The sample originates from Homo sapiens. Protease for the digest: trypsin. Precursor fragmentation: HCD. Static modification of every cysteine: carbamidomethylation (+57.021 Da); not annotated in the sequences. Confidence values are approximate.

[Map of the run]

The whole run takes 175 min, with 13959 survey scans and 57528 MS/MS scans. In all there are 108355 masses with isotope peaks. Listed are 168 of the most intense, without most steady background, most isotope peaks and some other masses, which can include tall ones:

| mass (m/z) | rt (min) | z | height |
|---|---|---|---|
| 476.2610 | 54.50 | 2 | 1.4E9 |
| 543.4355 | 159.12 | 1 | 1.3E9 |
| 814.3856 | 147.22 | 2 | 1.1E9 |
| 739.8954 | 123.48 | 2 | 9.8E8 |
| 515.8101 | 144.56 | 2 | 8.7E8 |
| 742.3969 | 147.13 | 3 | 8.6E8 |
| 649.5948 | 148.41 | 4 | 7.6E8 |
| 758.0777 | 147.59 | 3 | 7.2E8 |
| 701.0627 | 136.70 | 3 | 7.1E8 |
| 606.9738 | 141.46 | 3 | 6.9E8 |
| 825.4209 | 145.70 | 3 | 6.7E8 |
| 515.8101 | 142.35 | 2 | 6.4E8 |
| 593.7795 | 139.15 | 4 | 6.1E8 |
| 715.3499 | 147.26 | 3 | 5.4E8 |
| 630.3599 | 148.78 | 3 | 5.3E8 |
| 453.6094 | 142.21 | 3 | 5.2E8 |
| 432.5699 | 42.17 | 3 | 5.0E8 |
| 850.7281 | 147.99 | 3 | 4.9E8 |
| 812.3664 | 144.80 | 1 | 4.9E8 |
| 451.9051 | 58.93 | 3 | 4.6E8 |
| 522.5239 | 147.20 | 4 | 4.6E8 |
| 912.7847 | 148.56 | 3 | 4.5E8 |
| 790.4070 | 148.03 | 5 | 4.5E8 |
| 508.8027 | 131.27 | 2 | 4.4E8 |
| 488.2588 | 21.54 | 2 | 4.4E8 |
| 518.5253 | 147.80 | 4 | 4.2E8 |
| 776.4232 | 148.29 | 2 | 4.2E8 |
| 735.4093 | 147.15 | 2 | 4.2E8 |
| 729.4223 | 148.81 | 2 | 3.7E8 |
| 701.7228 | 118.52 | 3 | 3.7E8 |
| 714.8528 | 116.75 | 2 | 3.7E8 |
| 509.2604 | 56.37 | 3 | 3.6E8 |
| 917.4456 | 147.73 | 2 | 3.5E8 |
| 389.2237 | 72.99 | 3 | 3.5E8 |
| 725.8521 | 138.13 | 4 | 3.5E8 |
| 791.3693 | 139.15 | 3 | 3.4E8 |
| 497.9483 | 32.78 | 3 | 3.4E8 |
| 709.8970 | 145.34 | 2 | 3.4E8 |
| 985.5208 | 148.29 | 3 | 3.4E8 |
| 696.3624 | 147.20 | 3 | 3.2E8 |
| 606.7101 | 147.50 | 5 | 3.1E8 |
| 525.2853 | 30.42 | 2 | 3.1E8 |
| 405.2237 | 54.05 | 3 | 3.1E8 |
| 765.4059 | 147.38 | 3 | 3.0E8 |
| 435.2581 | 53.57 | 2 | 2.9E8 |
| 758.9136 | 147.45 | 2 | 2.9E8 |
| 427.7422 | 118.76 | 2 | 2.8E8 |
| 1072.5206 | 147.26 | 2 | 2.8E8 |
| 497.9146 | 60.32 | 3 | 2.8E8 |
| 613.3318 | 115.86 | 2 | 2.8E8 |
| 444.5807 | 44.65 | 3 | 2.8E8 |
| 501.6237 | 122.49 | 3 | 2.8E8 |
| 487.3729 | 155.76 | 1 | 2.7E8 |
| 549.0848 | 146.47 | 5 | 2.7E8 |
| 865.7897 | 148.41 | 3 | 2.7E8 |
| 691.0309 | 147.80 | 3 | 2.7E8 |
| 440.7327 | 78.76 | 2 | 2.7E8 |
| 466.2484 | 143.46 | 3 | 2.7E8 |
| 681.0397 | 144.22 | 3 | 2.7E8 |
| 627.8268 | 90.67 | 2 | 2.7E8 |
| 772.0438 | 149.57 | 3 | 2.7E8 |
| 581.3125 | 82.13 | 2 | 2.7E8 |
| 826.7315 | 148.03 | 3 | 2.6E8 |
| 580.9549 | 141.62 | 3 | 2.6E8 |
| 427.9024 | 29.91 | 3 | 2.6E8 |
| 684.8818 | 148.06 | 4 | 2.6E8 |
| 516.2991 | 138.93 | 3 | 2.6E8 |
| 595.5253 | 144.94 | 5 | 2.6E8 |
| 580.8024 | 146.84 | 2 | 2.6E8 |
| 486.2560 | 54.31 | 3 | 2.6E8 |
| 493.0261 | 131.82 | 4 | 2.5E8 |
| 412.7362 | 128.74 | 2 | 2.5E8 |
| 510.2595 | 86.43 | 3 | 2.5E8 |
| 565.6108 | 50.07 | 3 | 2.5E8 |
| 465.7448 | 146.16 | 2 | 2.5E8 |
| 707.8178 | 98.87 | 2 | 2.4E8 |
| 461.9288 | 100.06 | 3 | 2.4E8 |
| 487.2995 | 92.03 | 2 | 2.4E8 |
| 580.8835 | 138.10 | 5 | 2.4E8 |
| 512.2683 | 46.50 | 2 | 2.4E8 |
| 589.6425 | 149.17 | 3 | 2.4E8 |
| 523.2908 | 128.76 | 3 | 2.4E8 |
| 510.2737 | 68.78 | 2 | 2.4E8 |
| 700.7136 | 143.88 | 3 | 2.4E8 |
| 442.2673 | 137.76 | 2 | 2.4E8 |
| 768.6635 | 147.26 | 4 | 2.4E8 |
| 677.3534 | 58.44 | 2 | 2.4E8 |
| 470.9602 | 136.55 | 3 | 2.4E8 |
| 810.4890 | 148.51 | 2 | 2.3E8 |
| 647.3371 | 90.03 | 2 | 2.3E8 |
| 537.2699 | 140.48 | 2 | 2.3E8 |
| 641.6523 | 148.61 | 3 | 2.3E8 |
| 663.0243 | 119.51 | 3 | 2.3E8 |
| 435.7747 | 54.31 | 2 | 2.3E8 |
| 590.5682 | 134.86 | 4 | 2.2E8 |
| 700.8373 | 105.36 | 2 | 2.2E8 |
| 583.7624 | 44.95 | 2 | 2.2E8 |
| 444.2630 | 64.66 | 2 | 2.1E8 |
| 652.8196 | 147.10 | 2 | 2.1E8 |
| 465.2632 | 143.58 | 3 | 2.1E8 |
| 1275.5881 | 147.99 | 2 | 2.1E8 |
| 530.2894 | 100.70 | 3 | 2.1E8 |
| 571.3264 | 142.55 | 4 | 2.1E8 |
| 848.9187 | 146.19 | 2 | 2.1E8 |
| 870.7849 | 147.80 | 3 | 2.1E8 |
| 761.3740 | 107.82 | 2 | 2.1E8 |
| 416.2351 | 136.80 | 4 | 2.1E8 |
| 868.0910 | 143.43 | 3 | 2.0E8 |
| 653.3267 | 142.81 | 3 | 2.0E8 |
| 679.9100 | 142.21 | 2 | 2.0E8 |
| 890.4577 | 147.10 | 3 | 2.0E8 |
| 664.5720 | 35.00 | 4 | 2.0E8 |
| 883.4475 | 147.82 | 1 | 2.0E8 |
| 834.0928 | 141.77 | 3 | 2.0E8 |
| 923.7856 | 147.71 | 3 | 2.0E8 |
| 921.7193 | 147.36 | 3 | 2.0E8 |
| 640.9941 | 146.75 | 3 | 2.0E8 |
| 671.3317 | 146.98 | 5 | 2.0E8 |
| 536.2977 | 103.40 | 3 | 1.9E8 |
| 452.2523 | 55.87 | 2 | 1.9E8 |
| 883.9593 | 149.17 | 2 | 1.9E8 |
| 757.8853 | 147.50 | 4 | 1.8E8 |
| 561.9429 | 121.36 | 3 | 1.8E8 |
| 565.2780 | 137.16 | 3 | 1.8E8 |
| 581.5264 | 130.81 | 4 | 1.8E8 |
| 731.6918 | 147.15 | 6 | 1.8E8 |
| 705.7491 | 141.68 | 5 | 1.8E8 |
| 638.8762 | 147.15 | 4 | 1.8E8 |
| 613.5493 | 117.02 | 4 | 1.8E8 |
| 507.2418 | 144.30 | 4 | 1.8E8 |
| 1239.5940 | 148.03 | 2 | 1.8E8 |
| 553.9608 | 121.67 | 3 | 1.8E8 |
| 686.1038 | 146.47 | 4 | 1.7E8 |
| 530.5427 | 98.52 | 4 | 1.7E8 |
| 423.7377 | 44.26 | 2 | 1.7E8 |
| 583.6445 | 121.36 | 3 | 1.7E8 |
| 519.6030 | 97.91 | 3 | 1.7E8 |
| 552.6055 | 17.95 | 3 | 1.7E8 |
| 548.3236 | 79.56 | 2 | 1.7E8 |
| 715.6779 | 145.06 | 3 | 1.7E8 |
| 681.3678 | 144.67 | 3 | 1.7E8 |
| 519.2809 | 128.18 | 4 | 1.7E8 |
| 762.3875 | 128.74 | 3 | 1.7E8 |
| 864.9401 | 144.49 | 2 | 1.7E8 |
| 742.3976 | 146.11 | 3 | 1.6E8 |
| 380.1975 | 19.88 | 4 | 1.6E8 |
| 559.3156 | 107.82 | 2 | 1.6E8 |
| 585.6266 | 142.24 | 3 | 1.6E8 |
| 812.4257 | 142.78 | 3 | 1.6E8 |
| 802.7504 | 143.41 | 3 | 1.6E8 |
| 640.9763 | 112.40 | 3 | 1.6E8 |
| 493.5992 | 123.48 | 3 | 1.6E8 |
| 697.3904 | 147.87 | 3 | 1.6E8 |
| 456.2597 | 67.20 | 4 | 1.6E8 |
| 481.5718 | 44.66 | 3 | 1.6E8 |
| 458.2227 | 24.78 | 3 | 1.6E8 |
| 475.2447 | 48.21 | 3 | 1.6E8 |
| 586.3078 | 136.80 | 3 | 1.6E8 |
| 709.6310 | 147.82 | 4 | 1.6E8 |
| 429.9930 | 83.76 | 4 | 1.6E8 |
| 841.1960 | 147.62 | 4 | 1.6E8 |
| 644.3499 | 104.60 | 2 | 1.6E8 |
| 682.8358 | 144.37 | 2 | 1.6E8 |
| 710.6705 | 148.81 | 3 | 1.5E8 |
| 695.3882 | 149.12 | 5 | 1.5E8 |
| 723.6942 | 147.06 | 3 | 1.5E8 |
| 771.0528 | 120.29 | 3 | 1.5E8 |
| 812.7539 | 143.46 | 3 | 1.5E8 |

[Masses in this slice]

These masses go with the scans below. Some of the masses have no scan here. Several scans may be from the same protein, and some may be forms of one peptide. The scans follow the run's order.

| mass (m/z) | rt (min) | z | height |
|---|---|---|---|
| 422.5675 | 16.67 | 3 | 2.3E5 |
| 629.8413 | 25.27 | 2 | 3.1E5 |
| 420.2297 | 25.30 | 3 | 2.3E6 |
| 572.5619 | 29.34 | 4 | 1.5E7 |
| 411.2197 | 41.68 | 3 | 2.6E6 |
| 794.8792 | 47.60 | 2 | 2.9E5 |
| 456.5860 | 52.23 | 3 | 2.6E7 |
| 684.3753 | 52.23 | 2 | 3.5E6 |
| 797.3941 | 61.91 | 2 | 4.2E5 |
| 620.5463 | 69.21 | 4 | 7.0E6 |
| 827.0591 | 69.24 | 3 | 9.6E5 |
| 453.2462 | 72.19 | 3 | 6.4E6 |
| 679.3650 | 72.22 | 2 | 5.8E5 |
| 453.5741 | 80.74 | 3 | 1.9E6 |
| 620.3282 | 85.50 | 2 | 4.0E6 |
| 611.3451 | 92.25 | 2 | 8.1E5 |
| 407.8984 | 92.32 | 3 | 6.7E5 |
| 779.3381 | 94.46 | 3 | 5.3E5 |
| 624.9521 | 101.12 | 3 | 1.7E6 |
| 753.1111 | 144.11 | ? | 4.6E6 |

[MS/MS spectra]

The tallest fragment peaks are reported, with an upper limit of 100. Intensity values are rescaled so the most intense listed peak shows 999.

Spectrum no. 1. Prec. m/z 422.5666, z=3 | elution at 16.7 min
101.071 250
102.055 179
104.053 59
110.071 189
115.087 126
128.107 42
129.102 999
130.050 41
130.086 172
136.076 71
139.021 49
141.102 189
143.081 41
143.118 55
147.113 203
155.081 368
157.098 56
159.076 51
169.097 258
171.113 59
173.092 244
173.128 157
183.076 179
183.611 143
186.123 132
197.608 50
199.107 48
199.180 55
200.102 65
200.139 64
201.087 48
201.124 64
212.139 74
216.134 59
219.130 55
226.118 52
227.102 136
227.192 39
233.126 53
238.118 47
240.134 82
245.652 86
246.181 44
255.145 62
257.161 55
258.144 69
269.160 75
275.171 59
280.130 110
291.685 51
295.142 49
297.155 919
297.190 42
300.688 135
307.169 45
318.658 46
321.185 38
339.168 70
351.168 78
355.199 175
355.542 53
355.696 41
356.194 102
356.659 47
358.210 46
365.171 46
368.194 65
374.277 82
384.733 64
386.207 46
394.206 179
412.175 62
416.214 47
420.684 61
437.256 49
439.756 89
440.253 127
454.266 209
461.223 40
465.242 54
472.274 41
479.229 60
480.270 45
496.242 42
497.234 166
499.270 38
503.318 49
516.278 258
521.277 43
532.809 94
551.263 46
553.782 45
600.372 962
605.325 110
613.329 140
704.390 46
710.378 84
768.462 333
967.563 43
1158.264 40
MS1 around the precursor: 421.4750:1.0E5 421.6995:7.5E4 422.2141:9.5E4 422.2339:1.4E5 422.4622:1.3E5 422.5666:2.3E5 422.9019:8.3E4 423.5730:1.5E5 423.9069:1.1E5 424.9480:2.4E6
Assignments: none
Best hit: no reliable match

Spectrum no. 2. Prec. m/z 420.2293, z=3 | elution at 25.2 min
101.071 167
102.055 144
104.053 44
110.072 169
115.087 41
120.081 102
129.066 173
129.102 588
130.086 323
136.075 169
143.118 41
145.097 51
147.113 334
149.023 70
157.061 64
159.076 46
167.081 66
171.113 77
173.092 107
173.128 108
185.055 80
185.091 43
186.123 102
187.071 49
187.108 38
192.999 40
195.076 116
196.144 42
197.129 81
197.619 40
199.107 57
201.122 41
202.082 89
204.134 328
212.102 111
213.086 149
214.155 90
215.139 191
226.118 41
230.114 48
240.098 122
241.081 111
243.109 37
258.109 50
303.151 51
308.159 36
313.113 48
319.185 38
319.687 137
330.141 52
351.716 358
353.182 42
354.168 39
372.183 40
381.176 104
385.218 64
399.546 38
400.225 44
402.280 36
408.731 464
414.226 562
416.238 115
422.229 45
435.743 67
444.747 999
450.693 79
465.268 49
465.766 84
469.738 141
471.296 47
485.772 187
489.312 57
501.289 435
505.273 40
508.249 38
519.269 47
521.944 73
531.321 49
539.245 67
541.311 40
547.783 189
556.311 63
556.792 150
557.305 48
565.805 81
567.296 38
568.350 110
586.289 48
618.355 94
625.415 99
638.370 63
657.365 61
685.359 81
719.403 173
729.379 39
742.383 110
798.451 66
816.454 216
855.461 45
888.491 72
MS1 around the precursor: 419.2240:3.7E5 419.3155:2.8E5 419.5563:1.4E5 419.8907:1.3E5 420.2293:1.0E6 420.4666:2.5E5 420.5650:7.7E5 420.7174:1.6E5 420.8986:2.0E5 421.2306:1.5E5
Assignments:
m/z 147.113: y1
m/z 204.134: y2
m/z 351.716: y7^2
m/z 416.238: y8^2
m/z 888.491: y9
m/z 444.747: y9^2
m/z 501.289: y10^2
m/z 565.805: y11^2
m/z 258.109: b2
m/z 556.792: b11^2
m/z 129.102: y1-18
m/z 130.086: y1-17
m/z 186.123: y2-18
m/z 187.108: y2-17
m/z 435.743: y9-18^2
m/z 240.098: b2-18
m/z 241.081: b2-17
m/z 353.182: b3-18
m/z 354.168: b3-17
m/z 539.245: b5-18
m/z 469.738: b9-18^2
m/z 519.269: b10-18^2
m/z 547.783: b11-18^2
m/z 101.071: a1
m/z 230.114: a2
m/z 414.226: precursor-18^3
m/z 143.118: internal-LG-28
m/z 145.097: internal-AT-28
m/z 159.076: internal-GE-28
m/z 171.113: internal-LG
m/z 173.092: internal-AT
m/z 173.128: internal-TV-28
m/z 187.071: internal-GE
m/z 201.122: internal-TV
m/z 102.055: imm(E)
Best hit: QELGEARATVGK
Assignment confidence: high, 99%
From: Prefoldin subunit 6 (PFDN6, O15212)

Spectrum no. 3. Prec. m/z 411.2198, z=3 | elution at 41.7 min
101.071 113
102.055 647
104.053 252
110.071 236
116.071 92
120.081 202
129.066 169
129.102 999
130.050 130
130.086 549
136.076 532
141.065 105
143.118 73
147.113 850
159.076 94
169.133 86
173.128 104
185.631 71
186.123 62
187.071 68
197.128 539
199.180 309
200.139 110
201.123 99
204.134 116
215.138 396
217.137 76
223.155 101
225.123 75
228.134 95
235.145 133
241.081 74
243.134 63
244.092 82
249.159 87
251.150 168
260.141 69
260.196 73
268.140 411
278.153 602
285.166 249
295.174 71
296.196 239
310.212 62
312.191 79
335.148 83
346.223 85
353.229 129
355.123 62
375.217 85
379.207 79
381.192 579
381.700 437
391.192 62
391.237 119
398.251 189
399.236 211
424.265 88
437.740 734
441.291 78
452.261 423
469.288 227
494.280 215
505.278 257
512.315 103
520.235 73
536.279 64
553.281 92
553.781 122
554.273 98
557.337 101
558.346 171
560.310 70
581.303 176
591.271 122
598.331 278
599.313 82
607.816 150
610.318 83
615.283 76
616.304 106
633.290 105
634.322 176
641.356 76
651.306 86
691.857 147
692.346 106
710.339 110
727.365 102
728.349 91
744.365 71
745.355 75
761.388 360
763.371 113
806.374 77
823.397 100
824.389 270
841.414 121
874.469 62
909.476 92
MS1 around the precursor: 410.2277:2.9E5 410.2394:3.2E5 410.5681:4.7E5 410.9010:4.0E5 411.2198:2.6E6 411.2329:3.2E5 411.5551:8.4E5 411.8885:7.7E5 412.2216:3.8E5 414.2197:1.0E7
Assignments:
m/z 147.113: y1
m/z 278.153: y2
m/z 391.237: y3
m/z 505.278: y4
m/z 634.322: y5
m/z 763.371: y6
m/z 285.166: b2
m/z 398.251: b3
m/z 469.288: b4
m/z 235.145: b4^2
m/z 598.331: b5
m/z 727.365: b6
m/z 841.414: b7
m/z 129.102: y1-18
m/z 130.086: y1-17
m/z 260.141: y2-18
m/z 745.355: y6-18
m/z 268.140: b2-17
m/z 452.261: b4-17
m/z 581.303: b5-17
m/z 710.339: b6-17
m/z 823.397: b7-18
m/z 824.389: b7-17
m/z 101.071: a1
m/z 441.291: a4
m/z 102.055: imm(E)
m/z 104.053: imm(M)
Best hit: QRIAEENIMK
Assignment confidence: high, 99%
From: Protein FAM50A (FAM50A, Q14320)

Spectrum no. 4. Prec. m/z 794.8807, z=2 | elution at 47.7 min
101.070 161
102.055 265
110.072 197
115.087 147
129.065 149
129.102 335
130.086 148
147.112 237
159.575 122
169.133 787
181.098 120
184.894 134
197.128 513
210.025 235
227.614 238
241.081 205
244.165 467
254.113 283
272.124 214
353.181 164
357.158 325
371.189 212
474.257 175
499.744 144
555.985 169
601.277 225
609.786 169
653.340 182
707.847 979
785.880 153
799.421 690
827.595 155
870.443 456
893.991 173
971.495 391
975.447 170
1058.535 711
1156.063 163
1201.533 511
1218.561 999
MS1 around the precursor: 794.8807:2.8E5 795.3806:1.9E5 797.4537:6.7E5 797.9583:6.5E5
Assignments:
m/z 147.112: y1
m/z 244.165: y2
m/z 474.257: y4
m/z 799.421: y7
m/z 870.443: y8
m/z 971.495: y9
m/z 1058.535: y10
m/z 1218.561: y11
m/z 609.786: y11^2
m/z 707.847: y13^2
m/z 272.124: b3
m/z 371.189: b4
m/z 129.102: y1-18
m/z 130.086: y1-17
m/z 1201.533: y11-17
m/z 601.277: y11-17^2
m/z 254.113: b3-18
m/z 353.181: b4-18
m/z 785.880: precursor-18^2
m/z 169.133: internal-PV-28
m/z 197.128: internal-PV
m/z 357.158: internal-PVC
m/z 102.055: imm(E)
Best hit: SSPVCSTAPVETEPK
Assignment confidence: high, 99%
From: Autophagy-related protein 2 homolog B (ATG2B, Q96BY7)

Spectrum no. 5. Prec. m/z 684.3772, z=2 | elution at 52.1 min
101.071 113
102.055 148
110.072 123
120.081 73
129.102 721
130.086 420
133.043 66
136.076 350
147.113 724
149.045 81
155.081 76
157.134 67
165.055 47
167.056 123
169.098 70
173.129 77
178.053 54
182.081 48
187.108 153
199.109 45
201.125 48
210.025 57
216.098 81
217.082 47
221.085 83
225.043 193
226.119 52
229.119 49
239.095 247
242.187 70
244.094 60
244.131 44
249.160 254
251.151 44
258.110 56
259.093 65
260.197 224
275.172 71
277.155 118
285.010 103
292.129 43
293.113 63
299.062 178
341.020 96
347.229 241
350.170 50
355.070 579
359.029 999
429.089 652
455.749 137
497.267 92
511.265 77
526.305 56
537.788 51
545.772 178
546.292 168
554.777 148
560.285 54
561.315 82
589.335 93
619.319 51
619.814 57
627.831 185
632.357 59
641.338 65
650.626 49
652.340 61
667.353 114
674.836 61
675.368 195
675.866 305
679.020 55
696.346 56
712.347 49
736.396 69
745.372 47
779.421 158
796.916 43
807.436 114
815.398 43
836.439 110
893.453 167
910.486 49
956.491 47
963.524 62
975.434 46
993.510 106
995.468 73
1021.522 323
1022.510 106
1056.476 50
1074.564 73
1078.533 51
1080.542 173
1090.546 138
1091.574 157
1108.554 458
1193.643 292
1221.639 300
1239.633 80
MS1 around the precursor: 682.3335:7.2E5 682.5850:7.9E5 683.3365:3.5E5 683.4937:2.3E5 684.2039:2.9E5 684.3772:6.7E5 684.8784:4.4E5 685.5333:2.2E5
Assignments:
m/z 147.113: y1
m/z 260.197: y2
m/z 347.229: y3
m/z 589.335: y6
m/z 736.396: y7
m/z 807.436: y8
m/z 963.524: y9
m/z 627.831: y11^2
m/z 277.155: b2
m/z 561.315: b4
m/z 632.357: b5
m/z 779.421: b6
m/z 836.439: b7
m/z 893.453: b8
m/z 1021.522: b9
m/z 511.265: b9^2
m/z 1108.554: b10
m/z 554.777: b10^2
m/z 1221.639: b11
m/z 129.102: y1-18
m/z 130.086: y1-17
m/z 242.187: y2-18
m/z 1074.564: y10-17
m/z 537.788: y10-17^2
m/z 619.319: y11-17^2
m/z 1090.546: b10-18
m/z 545.772: b10-18^2
m/z 249.160: a2
m/z 1193.643: a11
m/z 675.368: precursor-18^2
m/z 675.866: precursor-17^2
m/z 173.129: internal-SL-28
m/z 201.125: internal-SL
m/z 216.098: internal-QS
m/z 292.129: internal-YQ
m/z 101.071: imm(Q)
m/z 120.081: imm(F)
m/z 136.076: imm(Y)
Best hit: IYQRAFGGQSLK
Assignment confidence: high, 99%
From: Succinate dehydrogenase [ubiquinone] flavoprotein subunit, mitochondrial (SDHA, P31040)

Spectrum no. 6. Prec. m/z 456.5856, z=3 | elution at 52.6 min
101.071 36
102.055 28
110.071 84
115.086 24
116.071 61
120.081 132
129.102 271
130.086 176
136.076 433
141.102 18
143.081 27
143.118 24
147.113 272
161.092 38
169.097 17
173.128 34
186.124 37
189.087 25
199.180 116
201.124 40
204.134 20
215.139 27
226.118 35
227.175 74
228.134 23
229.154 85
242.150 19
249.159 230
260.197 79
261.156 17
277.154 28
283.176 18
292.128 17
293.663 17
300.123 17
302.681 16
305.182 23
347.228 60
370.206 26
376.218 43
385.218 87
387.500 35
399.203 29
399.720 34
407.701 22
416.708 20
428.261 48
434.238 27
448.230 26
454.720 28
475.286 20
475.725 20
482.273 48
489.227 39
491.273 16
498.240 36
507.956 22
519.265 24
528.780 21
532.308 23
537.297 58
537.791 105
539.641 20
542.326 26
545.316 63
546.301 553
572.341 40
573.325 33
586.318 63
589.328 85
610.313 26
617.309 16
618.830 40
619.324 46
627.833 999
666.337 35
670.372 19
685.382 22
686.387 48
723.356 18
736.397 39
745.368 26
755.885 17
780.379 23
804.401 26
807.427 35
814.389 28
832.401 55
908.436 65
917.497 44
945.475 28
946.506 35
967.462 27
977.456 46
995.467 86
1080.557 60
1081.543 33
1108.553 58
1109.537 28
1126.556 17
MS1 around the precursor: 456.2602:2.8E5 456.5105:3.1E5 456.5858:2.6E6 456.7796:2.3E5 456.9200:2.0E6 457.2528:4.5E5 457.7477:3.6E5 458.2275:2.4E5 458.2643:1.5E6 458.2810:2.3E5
Same neutral mass as scan 5, in a different charge state and at about the same time. Recurring here: scan 5's b10, y1, y2, y3, y6, y7, y8 and y11^2.
Assignments:
m/z 147.113: y1
m/z 260.197: y2
m/z 347.228: y3
m/z 475.286: y4
m/z 532.308: y5
m/z 589.328: y6
m/z 736.397: y7
m/z 807.427: y8
m/z 482.273: y9^2
m/z 546.301: y10^2
m/z 627.833: y11^2
m/z 277.154: b2
m/z 1108.553: b10
m/z 129.102: y1-18
m/z 130.086: y1-17
m/z 946.506: y9-17
m/z 537.297: y10-18^2
m/z 537.791: y10-17^2
m/z 618.830: y11-18^2
m/z 619.324: y11-17^2
m/z 249.159: a2
m/z 1080.557: a10
m/z 173.128: internal-SL-28
m/z 201.124: internal-SL
m/z 292.128: internal-YQ
m/z 448.230: internal-YQR
m/z 519.265: internal-YQRA
m/z 101.071: imm(Q)
m/z 120.081: imm(F)
m/z 136.076: imm(Y)
Best hit: IYQRAFGGQSLK
Assignment confidence: high, 99%
From: Succinate dehydrogenase [ubiquinone] flavoprotein subunit, mitochondrial (SDHA, P31040)

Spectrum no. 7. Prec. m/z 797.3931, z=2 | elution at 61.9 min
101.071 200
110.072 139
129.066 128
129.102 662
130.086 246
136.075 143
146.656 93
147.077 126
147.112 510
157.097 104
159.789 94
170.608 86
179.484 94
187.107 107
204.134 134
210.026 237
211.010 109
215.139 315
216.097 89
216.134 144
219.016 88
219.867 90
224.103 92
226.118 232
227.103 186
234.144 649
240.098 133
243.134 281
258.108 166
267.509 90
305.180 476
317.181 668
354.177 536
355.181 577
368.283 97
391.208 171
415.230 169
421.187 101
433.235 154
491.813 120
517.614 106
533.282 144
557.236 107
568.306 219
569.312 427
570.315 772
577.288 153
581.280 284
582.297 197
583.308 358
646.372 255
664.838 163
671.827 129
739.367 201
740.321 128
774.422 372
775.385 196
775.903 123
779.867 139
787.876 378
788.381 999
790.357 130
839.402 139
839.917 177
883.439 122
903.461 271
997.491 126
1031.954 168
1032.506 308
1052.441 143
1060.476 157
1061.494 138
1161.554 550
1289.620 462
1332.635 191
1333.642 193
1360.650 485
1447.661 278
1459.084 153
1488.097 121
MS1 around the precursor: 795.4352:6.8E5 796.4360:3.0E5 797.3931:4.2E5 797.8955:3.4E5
Assignments:
m/z 147.112: y1
m/z 234.144: y2
m/z 305.180: y3
m/z 433.235: y4
m/z 1061.494: y9
m/z 391.208: b3
m/z 533.282: b5
m/z 646.372: b6
m/z 774.422: b7
m/z 903.461: b8
m/z 1032.506: b9
m/z 1161.554: b10
m/z 581.280: b10^2
m/z 1289.620: b11
m/z 1360.650: b12
m/z 1447.661: b13
m/z 129.102: y1-18
m/z 130.086: y1-17
m/z 216.134: y2-18
m/z 415.230: y4-18
m/z 671.827: b12-18^2
m/z 788.381: precursor-18^2
m/z 101.071: imm(Q)
Best hit: SFRAALQEEEQASK
Assignment confidence: high, 99%
From: Kinesin-like protein KIF2A (KIF2A, O00139)

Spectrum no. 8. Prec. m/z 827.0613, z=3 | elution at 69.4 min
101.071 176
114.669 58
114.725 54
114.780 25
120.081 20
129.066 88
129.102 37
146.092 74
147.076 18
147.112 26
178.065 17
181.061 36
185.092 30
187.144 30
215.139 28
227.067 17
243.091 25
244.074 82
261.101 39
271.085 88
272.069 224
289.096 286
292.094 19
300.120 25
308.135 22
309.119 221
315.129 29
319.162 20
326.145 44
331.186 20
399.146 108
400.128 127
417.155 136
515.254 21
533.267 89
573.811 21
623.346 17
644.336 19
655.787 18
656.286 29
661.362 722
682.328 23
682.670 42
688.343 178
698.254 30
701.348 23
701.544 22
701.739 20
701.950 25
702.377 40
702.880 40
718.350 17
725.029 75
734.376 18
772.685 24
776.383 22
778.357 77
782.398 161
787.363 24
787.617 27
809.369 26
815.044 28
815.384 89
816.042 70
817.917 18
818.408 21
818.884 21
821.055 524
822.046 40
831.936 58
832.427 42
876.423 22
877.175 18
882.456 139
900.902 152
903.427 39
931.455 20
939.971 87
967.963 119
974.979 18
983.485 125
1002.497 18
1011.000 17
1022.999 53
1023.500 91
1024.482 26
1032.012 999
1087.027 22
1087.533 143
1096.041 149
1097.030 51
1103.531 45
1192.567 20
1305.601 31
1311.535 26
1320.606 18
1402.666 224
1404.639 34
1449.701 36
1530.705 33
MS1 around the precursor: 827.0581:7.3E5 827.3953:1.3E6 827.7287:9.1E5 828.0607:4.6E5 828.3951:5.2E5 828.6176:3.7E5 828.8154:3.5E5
Assignments:
m/z 147.112: y1
m/z 661.362: y6
m/z 331.186: y6^2
m/z 776.383: y7
m/z 573.811: y10^2
m/z 623.346: y11^2
m/z 702.377: y13^2
m/z 782.398: y14^2
m/z 831.936: y15^2
m/z 882.456: y16^2
m/z 939.971: y17^2
m/z 983.485: y18^2
m/z 1032.012: y19^2
m/z 688.343: y19^3
m/z 1096.041: y20^2
m/z 289.096: b2
m/z 417.155: b3
m/z 129.102: y1-18
m/z 644.336: y6-17
m/z 931.455: y17-17^2
m/z 974.979: y18-17^2
m/z 1022.999: y19-18^2
m/z 1023.500: y19-17^2
m/z 1087.027: y20-18^2
m/z 1087.533: y20-17^2
m/z 271.085: b2-18
m/z 272.069: b2-17
m/z 399.146: b3-18
m/z 400.128: b3-17
m/z 698.254: b6-18
m/z 900.902: b16-18^2
m/z 101.071: a1
m/z 261.101: a2
m/z 821.055: precursor-18^3
m/z 185.092: internal-PS
m/z 187.144: internal-IT-28
m/z 215.139: internal-IT
m/z 300.120: internal-PSD
m/z 515.254: internal-PSSSR
m/z 702.880: y13^2+i
Best hit: QCQPSDTVCASVRITDPSSSRK
Assignment confidence: high, 99%
From: Lymphocyte antigen 6H (LY6H, O94772)

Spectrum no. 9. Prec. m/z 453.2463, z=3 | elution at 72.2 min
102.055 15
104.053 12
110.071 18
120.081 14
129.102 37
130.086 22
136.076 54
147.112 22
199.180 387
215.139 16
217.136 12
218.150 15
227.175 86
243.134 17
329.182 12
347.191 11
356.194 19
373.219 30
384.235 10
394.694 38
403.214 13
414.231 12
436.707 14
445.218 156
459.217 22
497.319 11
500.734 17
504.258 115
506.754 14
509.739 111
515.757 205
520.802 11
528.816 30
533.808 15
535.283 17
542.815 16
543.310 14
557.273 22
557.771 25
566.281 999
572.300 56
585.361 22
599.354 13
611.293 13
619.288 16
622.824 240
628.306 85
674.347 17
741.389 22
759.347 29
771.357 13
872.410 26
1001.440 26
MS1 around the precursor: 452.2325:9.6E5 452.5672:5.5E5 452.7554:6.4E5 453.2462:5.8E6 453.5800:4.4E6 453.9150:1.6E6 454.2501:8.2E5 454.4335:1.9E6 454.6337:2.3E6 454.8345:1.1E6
Assignments:
m/z 373.219: y3
m/z 504.258: y4
m/z 619.288: y5
m/z 445.218: y7^2
m/z 509.739: y8^2
m/z 566.281: y9^2
m/z 622.824: y10^2
m/z 227.175: b2
m/z 102.055: y1-18
m/z 356.194: y3-17
m/z 872.410: y7-17
m/z 436.707: y7-17^2
m/z 1001.440: y8-17
m/z 500.734: y8-18^2
m/z 557.273: y9-18^2
m/z 557.771: y9-17^2
m/z 199.180: a2
m/z 215.139: internal-IE-28
m/z 243.134: internal-IE
m/z 104.053: imm(M)
Best hit: LIIENRDMPRT
Assignment confidence: high, 99%
From: LYR motif-containing protein 4 (LYRM4, Q9HD34)

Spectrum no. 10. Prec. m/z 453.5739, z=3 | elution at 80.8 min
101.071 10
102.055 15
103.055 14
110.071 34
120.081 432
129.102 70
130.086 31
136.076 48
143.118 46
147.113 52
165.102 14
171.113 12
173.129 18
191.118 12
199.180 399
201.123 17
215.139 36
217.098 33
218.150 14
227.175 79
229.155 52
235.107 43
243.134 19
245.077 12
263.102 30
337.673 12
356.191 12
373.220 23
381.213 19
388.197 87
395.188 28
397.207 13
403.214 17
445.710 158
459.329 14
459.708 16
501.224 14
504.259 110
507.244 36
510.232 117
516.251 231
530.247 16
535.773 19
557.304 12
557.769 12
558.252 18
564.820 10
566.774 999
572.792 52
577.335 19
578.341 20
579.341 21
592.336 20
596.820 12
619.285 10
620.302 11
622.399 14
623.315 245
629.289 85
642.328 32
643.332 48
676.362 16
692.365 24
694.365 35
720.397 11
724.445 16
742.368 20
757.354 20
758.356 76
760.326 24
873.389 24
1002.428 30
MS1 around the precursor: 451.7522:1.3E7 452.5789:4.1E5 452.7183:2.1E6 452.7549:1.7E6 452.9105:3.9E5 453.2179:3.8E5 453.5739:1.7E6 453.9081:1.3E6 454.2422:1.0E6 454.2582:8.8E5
Compared with scan 9, the neutral mass is about 0.98 Da heavier. Recurring here: scan 9's b2, y3, y4 and y5. Shifted by that mass, divided by the ion's charge: scan 9's y7^2 to 445.710, y8^2 to 510.232, y9^2 to 566.774, y10^2 to 623.315.
Assignments:
m/z 373.220: y3
m/z 504.259: y4
m/z 619.285: y5
m/z 388.197: y6^2
m/z 445.710: y7^2
m/z 510.232: y8^2
m/z 566.774: y9^2
m/z 623.315: y10^2
m/z 227.175: b2
m/z 102.055: y1-18
m/z 356.191: y3-17
m/z 758.356: y6-17
m/z 873.389: y7-17
m/z 1002.428: y8-17
m/z 501.224: y8-18^2
m/z 557.769: y9-18^2
m/z 199.180: a2
m/z 215.139: internal-IE-28
m/z 243.134: internal-IE
m/z 245.077: internal-EN[+0.9840]
Best hit: LIIEN[+0.9840]RDMPRT
Assignment confidence: high, 99%
From: LYR motif-containing protein 4 (LYRM4, Q9HD34)

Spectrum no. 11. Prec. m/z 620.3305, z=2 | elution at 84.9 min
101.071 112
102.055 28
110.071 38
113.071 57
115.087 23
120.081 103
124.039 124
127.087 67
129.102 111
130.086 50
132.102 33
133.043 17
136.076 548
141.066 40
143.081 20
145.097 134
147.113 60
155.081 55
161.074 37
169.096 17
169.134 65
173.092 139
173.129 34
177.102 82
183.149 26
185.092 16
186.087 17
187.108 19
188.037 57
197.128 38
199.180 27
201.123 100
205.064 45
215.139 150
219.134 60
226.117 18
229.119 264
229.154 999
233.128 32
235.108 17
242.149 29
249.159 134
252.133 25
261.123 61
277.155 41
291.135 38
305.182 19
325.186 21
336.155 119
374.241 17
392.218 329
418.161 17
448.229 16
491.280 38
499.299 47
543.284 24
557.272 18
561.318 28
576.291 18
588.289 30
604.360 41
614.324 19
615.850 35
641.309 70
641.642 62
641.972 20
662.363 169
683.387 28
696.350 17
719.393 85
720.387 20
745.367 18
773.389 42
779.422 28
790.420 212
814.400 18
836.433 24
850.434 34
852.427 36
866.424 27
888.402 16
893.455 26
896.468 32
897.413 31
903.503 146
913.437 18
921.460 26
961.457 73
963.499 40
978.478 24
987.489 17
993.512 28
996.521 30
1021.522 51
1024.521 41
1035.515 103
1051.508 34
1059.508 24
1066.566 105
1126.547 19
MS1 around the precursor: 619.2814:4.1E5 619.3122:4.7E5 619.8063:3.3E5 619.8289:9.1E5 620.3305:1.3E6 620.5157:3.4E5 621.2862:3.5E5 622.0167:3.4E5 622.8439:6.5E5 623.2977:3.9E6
Relative to scan 5, the neutral mass is about 128.09 Da lighter. The peaks in common include scan 5's b2, b4, b6, b7, b8 and b9. Moved by the same mass: scan 5's y2 to 132.102 (y1 here), y3 to 219.134 (y2 here).
Assignments:
m/z 132.102: y1
m/z 219.134: y2
m/z 963.499: y9
m/z 1126.547: y10
m/z 277.155: b2
m/z 561.318: b4
m/z 779.422: b6
m/z 836.433: b7
m/z 893.455: b8
m/z 1021.522: b9
m/z 201.123: y2-18
m/z 249.159: a2
m/z 101.071: imm(Q)
m/z 120.081: imm(F)
m/z 136.076: imm(Y)
Best hit: IYQRAFGGQSL
Assignment confidence: medium, 80%
From: Succinate dehydrogenase [ubiquinone] flavoprotein subunit, mitochondrial (SDHA, P31040), if the peptide is right

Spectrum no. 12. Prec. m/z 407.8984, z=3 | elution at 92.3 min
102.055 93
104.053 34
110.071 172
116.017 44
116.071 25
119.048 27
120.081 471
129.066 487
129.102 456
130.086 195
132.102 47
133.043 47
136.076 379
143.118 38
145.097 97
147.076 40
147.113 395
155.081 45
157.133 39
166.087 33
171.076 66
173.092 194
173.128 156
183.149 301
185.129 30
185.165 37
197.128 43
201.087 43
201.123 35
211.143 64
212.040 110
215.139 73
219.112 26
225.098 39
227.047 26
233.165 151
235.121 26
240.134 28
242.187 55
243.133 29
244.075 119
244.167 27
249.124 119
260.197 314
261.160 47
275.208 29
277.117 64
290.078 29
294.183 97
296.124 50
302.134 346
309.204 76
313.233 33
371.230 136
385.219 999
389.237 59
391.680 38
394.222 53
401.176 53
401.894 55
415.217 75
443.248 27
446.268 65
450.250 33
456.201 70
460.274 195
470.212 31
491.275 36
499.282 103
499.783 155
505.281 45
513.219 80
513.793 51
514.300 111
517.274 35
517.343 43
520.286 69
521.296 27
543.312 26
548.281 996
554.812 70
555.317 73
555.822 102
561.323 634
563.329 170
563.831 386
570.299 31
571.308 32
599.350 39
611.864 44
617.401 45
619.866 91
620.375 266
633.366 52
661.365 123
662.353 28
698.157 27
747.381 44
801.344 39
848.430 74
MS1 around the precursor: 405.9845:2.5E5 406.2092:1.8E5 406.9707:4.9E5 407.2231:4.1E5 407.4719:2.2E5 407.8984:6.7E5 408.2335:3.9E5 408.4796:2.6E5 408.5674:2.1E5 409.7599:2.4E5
Assignments:
m/z 147.113: y1
m/z 260.197: y2
m/z 389.237: y3
m/z 460.274: y4
m/z 561.323: y5
m/z 385.219: b3
m/z 548.281: b4
m/z 661.365: b5
m/z 129.102: y1-18
m/z 130.086: y1-17
m/z 242.187: y2-18
m/z 371.230: y3-18
m/z 443.248: y4-17
m/z 543.312: y5-18
m/z 520.286: a4
m/z 633.366: a5
m/z 401.894: precursor-18^3
m/z 302.134: internal-TAE
m/z 415.217: internal-ITAE
m/z 102.055: imm(E)
m/z 136.076: imm(Y)
Best hit: RLDYITAEIK
Assignment confidence: high, 99%
From: Prefoldin subunit 6 (PFDN6, O15212)

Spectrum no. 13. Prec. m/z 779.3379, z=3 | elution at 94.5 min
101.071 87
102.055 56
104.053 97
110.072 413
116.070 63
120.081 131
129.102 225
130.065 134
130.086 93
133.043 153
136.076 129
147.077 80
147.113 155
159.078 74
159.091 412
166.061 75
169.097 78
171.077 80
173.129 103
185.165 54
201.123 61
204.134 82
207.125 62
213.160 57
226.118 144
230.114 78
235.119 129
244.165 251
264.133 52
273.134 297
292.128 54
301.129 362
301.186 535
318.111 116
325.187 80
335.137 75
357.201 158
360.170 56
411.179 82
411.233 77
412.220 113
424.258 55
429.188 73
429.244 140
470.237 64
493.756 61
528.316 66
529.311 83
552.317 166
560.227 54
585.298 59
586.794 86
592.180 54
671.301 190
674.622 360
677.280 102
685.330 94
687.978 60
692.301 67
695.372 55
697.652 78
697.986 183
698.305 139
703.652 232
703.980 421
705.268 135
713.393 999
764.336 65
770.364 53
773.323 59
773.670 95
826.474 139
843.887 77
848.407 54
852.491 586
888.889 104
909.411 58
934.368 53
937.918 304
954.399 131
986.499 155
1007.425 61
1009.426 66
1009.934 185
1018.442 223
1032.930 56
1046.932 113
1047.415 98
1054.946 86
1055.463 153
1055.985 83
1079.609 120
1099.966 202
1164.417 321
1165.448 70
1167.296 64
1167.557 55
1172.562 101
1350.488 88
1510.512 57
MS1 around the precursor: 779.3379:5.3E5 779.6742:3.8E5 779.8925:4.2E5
Assignments:
m/z 147.113: y1
m/z 244.165: y2
m/z 529.311: y4
m/z 713.393: y6
m/z 357.201: y6^2
m/z 826.474: y7
m/z 986.499: y8
m/z 493.756: y8^2
m/z 586.794: y9^2
m/z 888.889: y15^2
m/z 954.399: y16^2
m/z 1018.442: y17^2
m/z 1099.966: y18^2
m/z 301.129: b2
m/z 429.188: b3
m/z 560.227: b4
m/z 934.368: b8
m/z 1164.417: b10
m/z 1350.488: b11
m/z 1510.512: b12
m/z 1046.932: b17^2
m/z 129.102: y1-18
m/z 130.086: y1-17
m/z 695.372: y6-18
m/z 1009.426: y17-18^2
m/z 1009.934: y17-17^2
m/z 411.179: b3-18
m/z 273.134: a2
m/z 773.323: precursor-18^3
m/z 773.670: precursor-17^3
m/z 264.133: internal-YQ-28
m/z 292.128: internal-YQ
m/z 470.237: internal-PSRE
m/z 101.071: imm(Q)
m/z 102.055: imm(E)
m/z 104.053: imm(M)
m/z 110.072: imm(H)
m/z 133.043: imm(C(cam))
m/z 136.076: imm(Y)
m/z 159.091: imm(W)
Best hit: HYQMSSEADDWCIPSREPK
Assignment confidence: high, 99%
From: [Pyruvate dehydrogenase (acetyl-transferring)] kinase isozyme 4, mitochondrial (PDK4, Q16654)

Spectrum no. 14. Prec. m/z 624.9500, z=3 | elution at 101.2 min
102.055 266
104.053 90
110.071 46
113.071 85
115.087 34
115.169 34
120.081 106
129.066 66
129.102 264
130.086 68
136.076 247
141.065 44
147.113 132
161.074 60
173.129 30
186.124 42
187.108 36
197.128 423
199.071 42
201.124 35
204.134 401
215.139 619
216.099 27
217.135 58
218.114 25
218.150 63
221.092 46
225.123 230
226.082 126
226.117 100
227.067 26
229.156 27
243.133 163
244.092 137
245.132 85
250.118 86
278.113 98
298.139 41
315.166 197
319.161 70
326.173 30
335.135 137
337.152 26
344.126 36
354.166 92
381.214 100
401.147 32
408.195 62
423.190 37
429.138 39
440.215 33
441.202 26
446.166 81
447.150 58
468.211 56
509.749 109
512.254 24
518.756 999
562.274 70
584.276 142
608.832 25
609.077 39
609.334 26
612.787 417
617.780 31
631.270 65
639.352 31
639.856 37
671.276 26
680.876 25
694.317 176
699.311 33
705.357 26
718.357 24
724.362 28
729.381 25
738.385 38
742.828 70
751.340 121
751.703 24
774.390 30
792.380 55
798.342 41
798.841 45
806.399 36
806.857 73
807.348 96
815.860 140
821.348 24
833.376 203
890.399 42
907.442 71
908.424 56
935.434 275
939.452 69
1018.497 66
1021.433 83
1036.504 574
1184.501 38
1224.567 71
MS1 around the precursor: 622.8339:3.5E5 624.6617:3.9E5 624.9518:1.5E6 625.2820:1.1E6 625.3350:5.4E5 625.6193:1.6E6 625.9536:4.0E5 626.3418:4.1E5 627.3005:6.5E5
Assignments:
m/z 147.113: y1
m/z 204.134: y2
m/z 319.161: y3
m/z 705.357: y6
m/z 792.380: y7
m/z 939.452: y8
m/z 1036.504: y9
m/z 518.756: y9^2
m/z 584.276: y10^2
m/z 1224.567: y11
m/z 612.787: y11^2
m/z 694.317: y12^2
m/z 751.340: y13^2
m/z 815.860: y14^2
m/z 243.133: b2
m/z 129.102: y1-18
m/z 130.086: y1-17
m/z 186.124: y2-18
m/z 187.108: y2-17
m/z 1018.497: y9-18
m/z 509.749: y9-18^2
m/z 742.828: y13-17^2
m/z 806.857: y14-18^2
m/z 807.348: y14-17^2
m/z 225.123: b2-18
m/z 354.166: b3-18
m/z 468.211: b4-18
m/z 631.270: b5-18
m/z 102.055: a1
m/z 215.139: a2
m/z 216.099: internal-EN-28
m/z 221.092: internal-YG
m/z 226.082: internal-EN-18
m/z 244.092: internal-EN
m/z 250.118: internal-NY-28
m/z 278.113: internal-NY
m/z 335.135: internal-NYG
m/z 104.053: imm(M)
m/z 120.081: imm(F)
m/z 136.076: imm(Y)
Best hit: ELENYGMPFSRTEDGK
Assignment confidence: high, 99%
From: Succinate dehydrogenase [ubiquinone] flavoprotein subunit, mitochondrial (SDHA, P31040)

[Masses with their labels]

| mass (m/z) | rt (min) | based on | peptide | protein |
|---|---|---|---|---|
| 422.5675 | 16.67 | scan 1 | unknown | - |
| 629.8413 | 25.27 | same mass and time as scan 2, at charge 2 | QELGEARATVGK | PFDN6 |
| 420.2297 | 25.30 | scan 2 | QELGEARATVGK | PFDN6 |
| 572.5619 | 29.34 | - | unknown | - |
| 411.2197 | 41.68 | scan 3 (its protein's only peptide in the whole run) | QRIAEENIMK | FAM50A (rests on one peptide) |
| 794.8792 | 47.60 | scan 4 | SSPVCSTAPVETEPK | ATG2B |
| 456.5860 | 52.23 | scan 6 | IYQRAFGGQSLK | SDHA |
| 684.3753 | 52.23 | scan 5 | IYQRAFGGQSLK | SDHA |
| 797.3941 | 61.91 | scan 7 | SFRAALQEEEQASK | KIF2A |
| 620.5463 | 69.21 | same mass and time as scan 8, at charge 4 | QCQPSDTVCASVRITDPSSSRK | LY6H |
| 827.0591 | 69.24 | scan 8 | QCQPSDTVCASVRITDPSSSRK | LY6H |
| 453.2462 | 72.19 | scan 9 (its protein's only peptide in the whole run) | LIIENRDMPRT | LYRM4 (rests on one peptide) |
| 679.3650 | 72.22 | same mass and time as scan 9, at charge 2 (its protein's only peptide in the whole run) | LIIENRDMPRT | LYRM4 (rests on one peptide) |
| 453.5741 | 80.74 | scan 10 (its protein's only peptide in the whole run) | LIIEN[+0.9840]RDMPRT | LYRM4 (rests on one peptide) |
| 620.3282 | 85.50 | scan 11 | IYQRAFGGQSL (uncertain) | SDHA, if the peptide is right |
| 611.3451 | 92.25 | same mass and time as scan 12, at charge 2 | RLDYITAEIK | PFDN6 |
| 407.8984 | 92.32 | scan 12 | RLDYITAEIK | PFDN6 |
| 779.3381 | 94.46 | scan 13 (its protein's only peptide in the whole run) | HYQMSSEADDWCIPSREPK | PDK4 (rests on one peptide) |
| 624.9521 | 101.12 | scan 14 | ELENYGMPFSRTEDGK | SDHA |
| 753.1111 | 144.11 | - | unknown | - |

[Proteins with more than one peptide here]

- Scans 2 and 12: 2 peptides of Prefoldin subunit 6 (PFDN6, O15212). These scans cover residues 67-88 of its 129 residues.
- Scans 5, 6 and 14: 2 peptides of Succinate dehydrogenase [ubiquinone] flavoprotein subunit, mitochondrial (SDHA, P31040). These scans cover residues 152-179 of its 664 residues. Scan 11 may belong here too.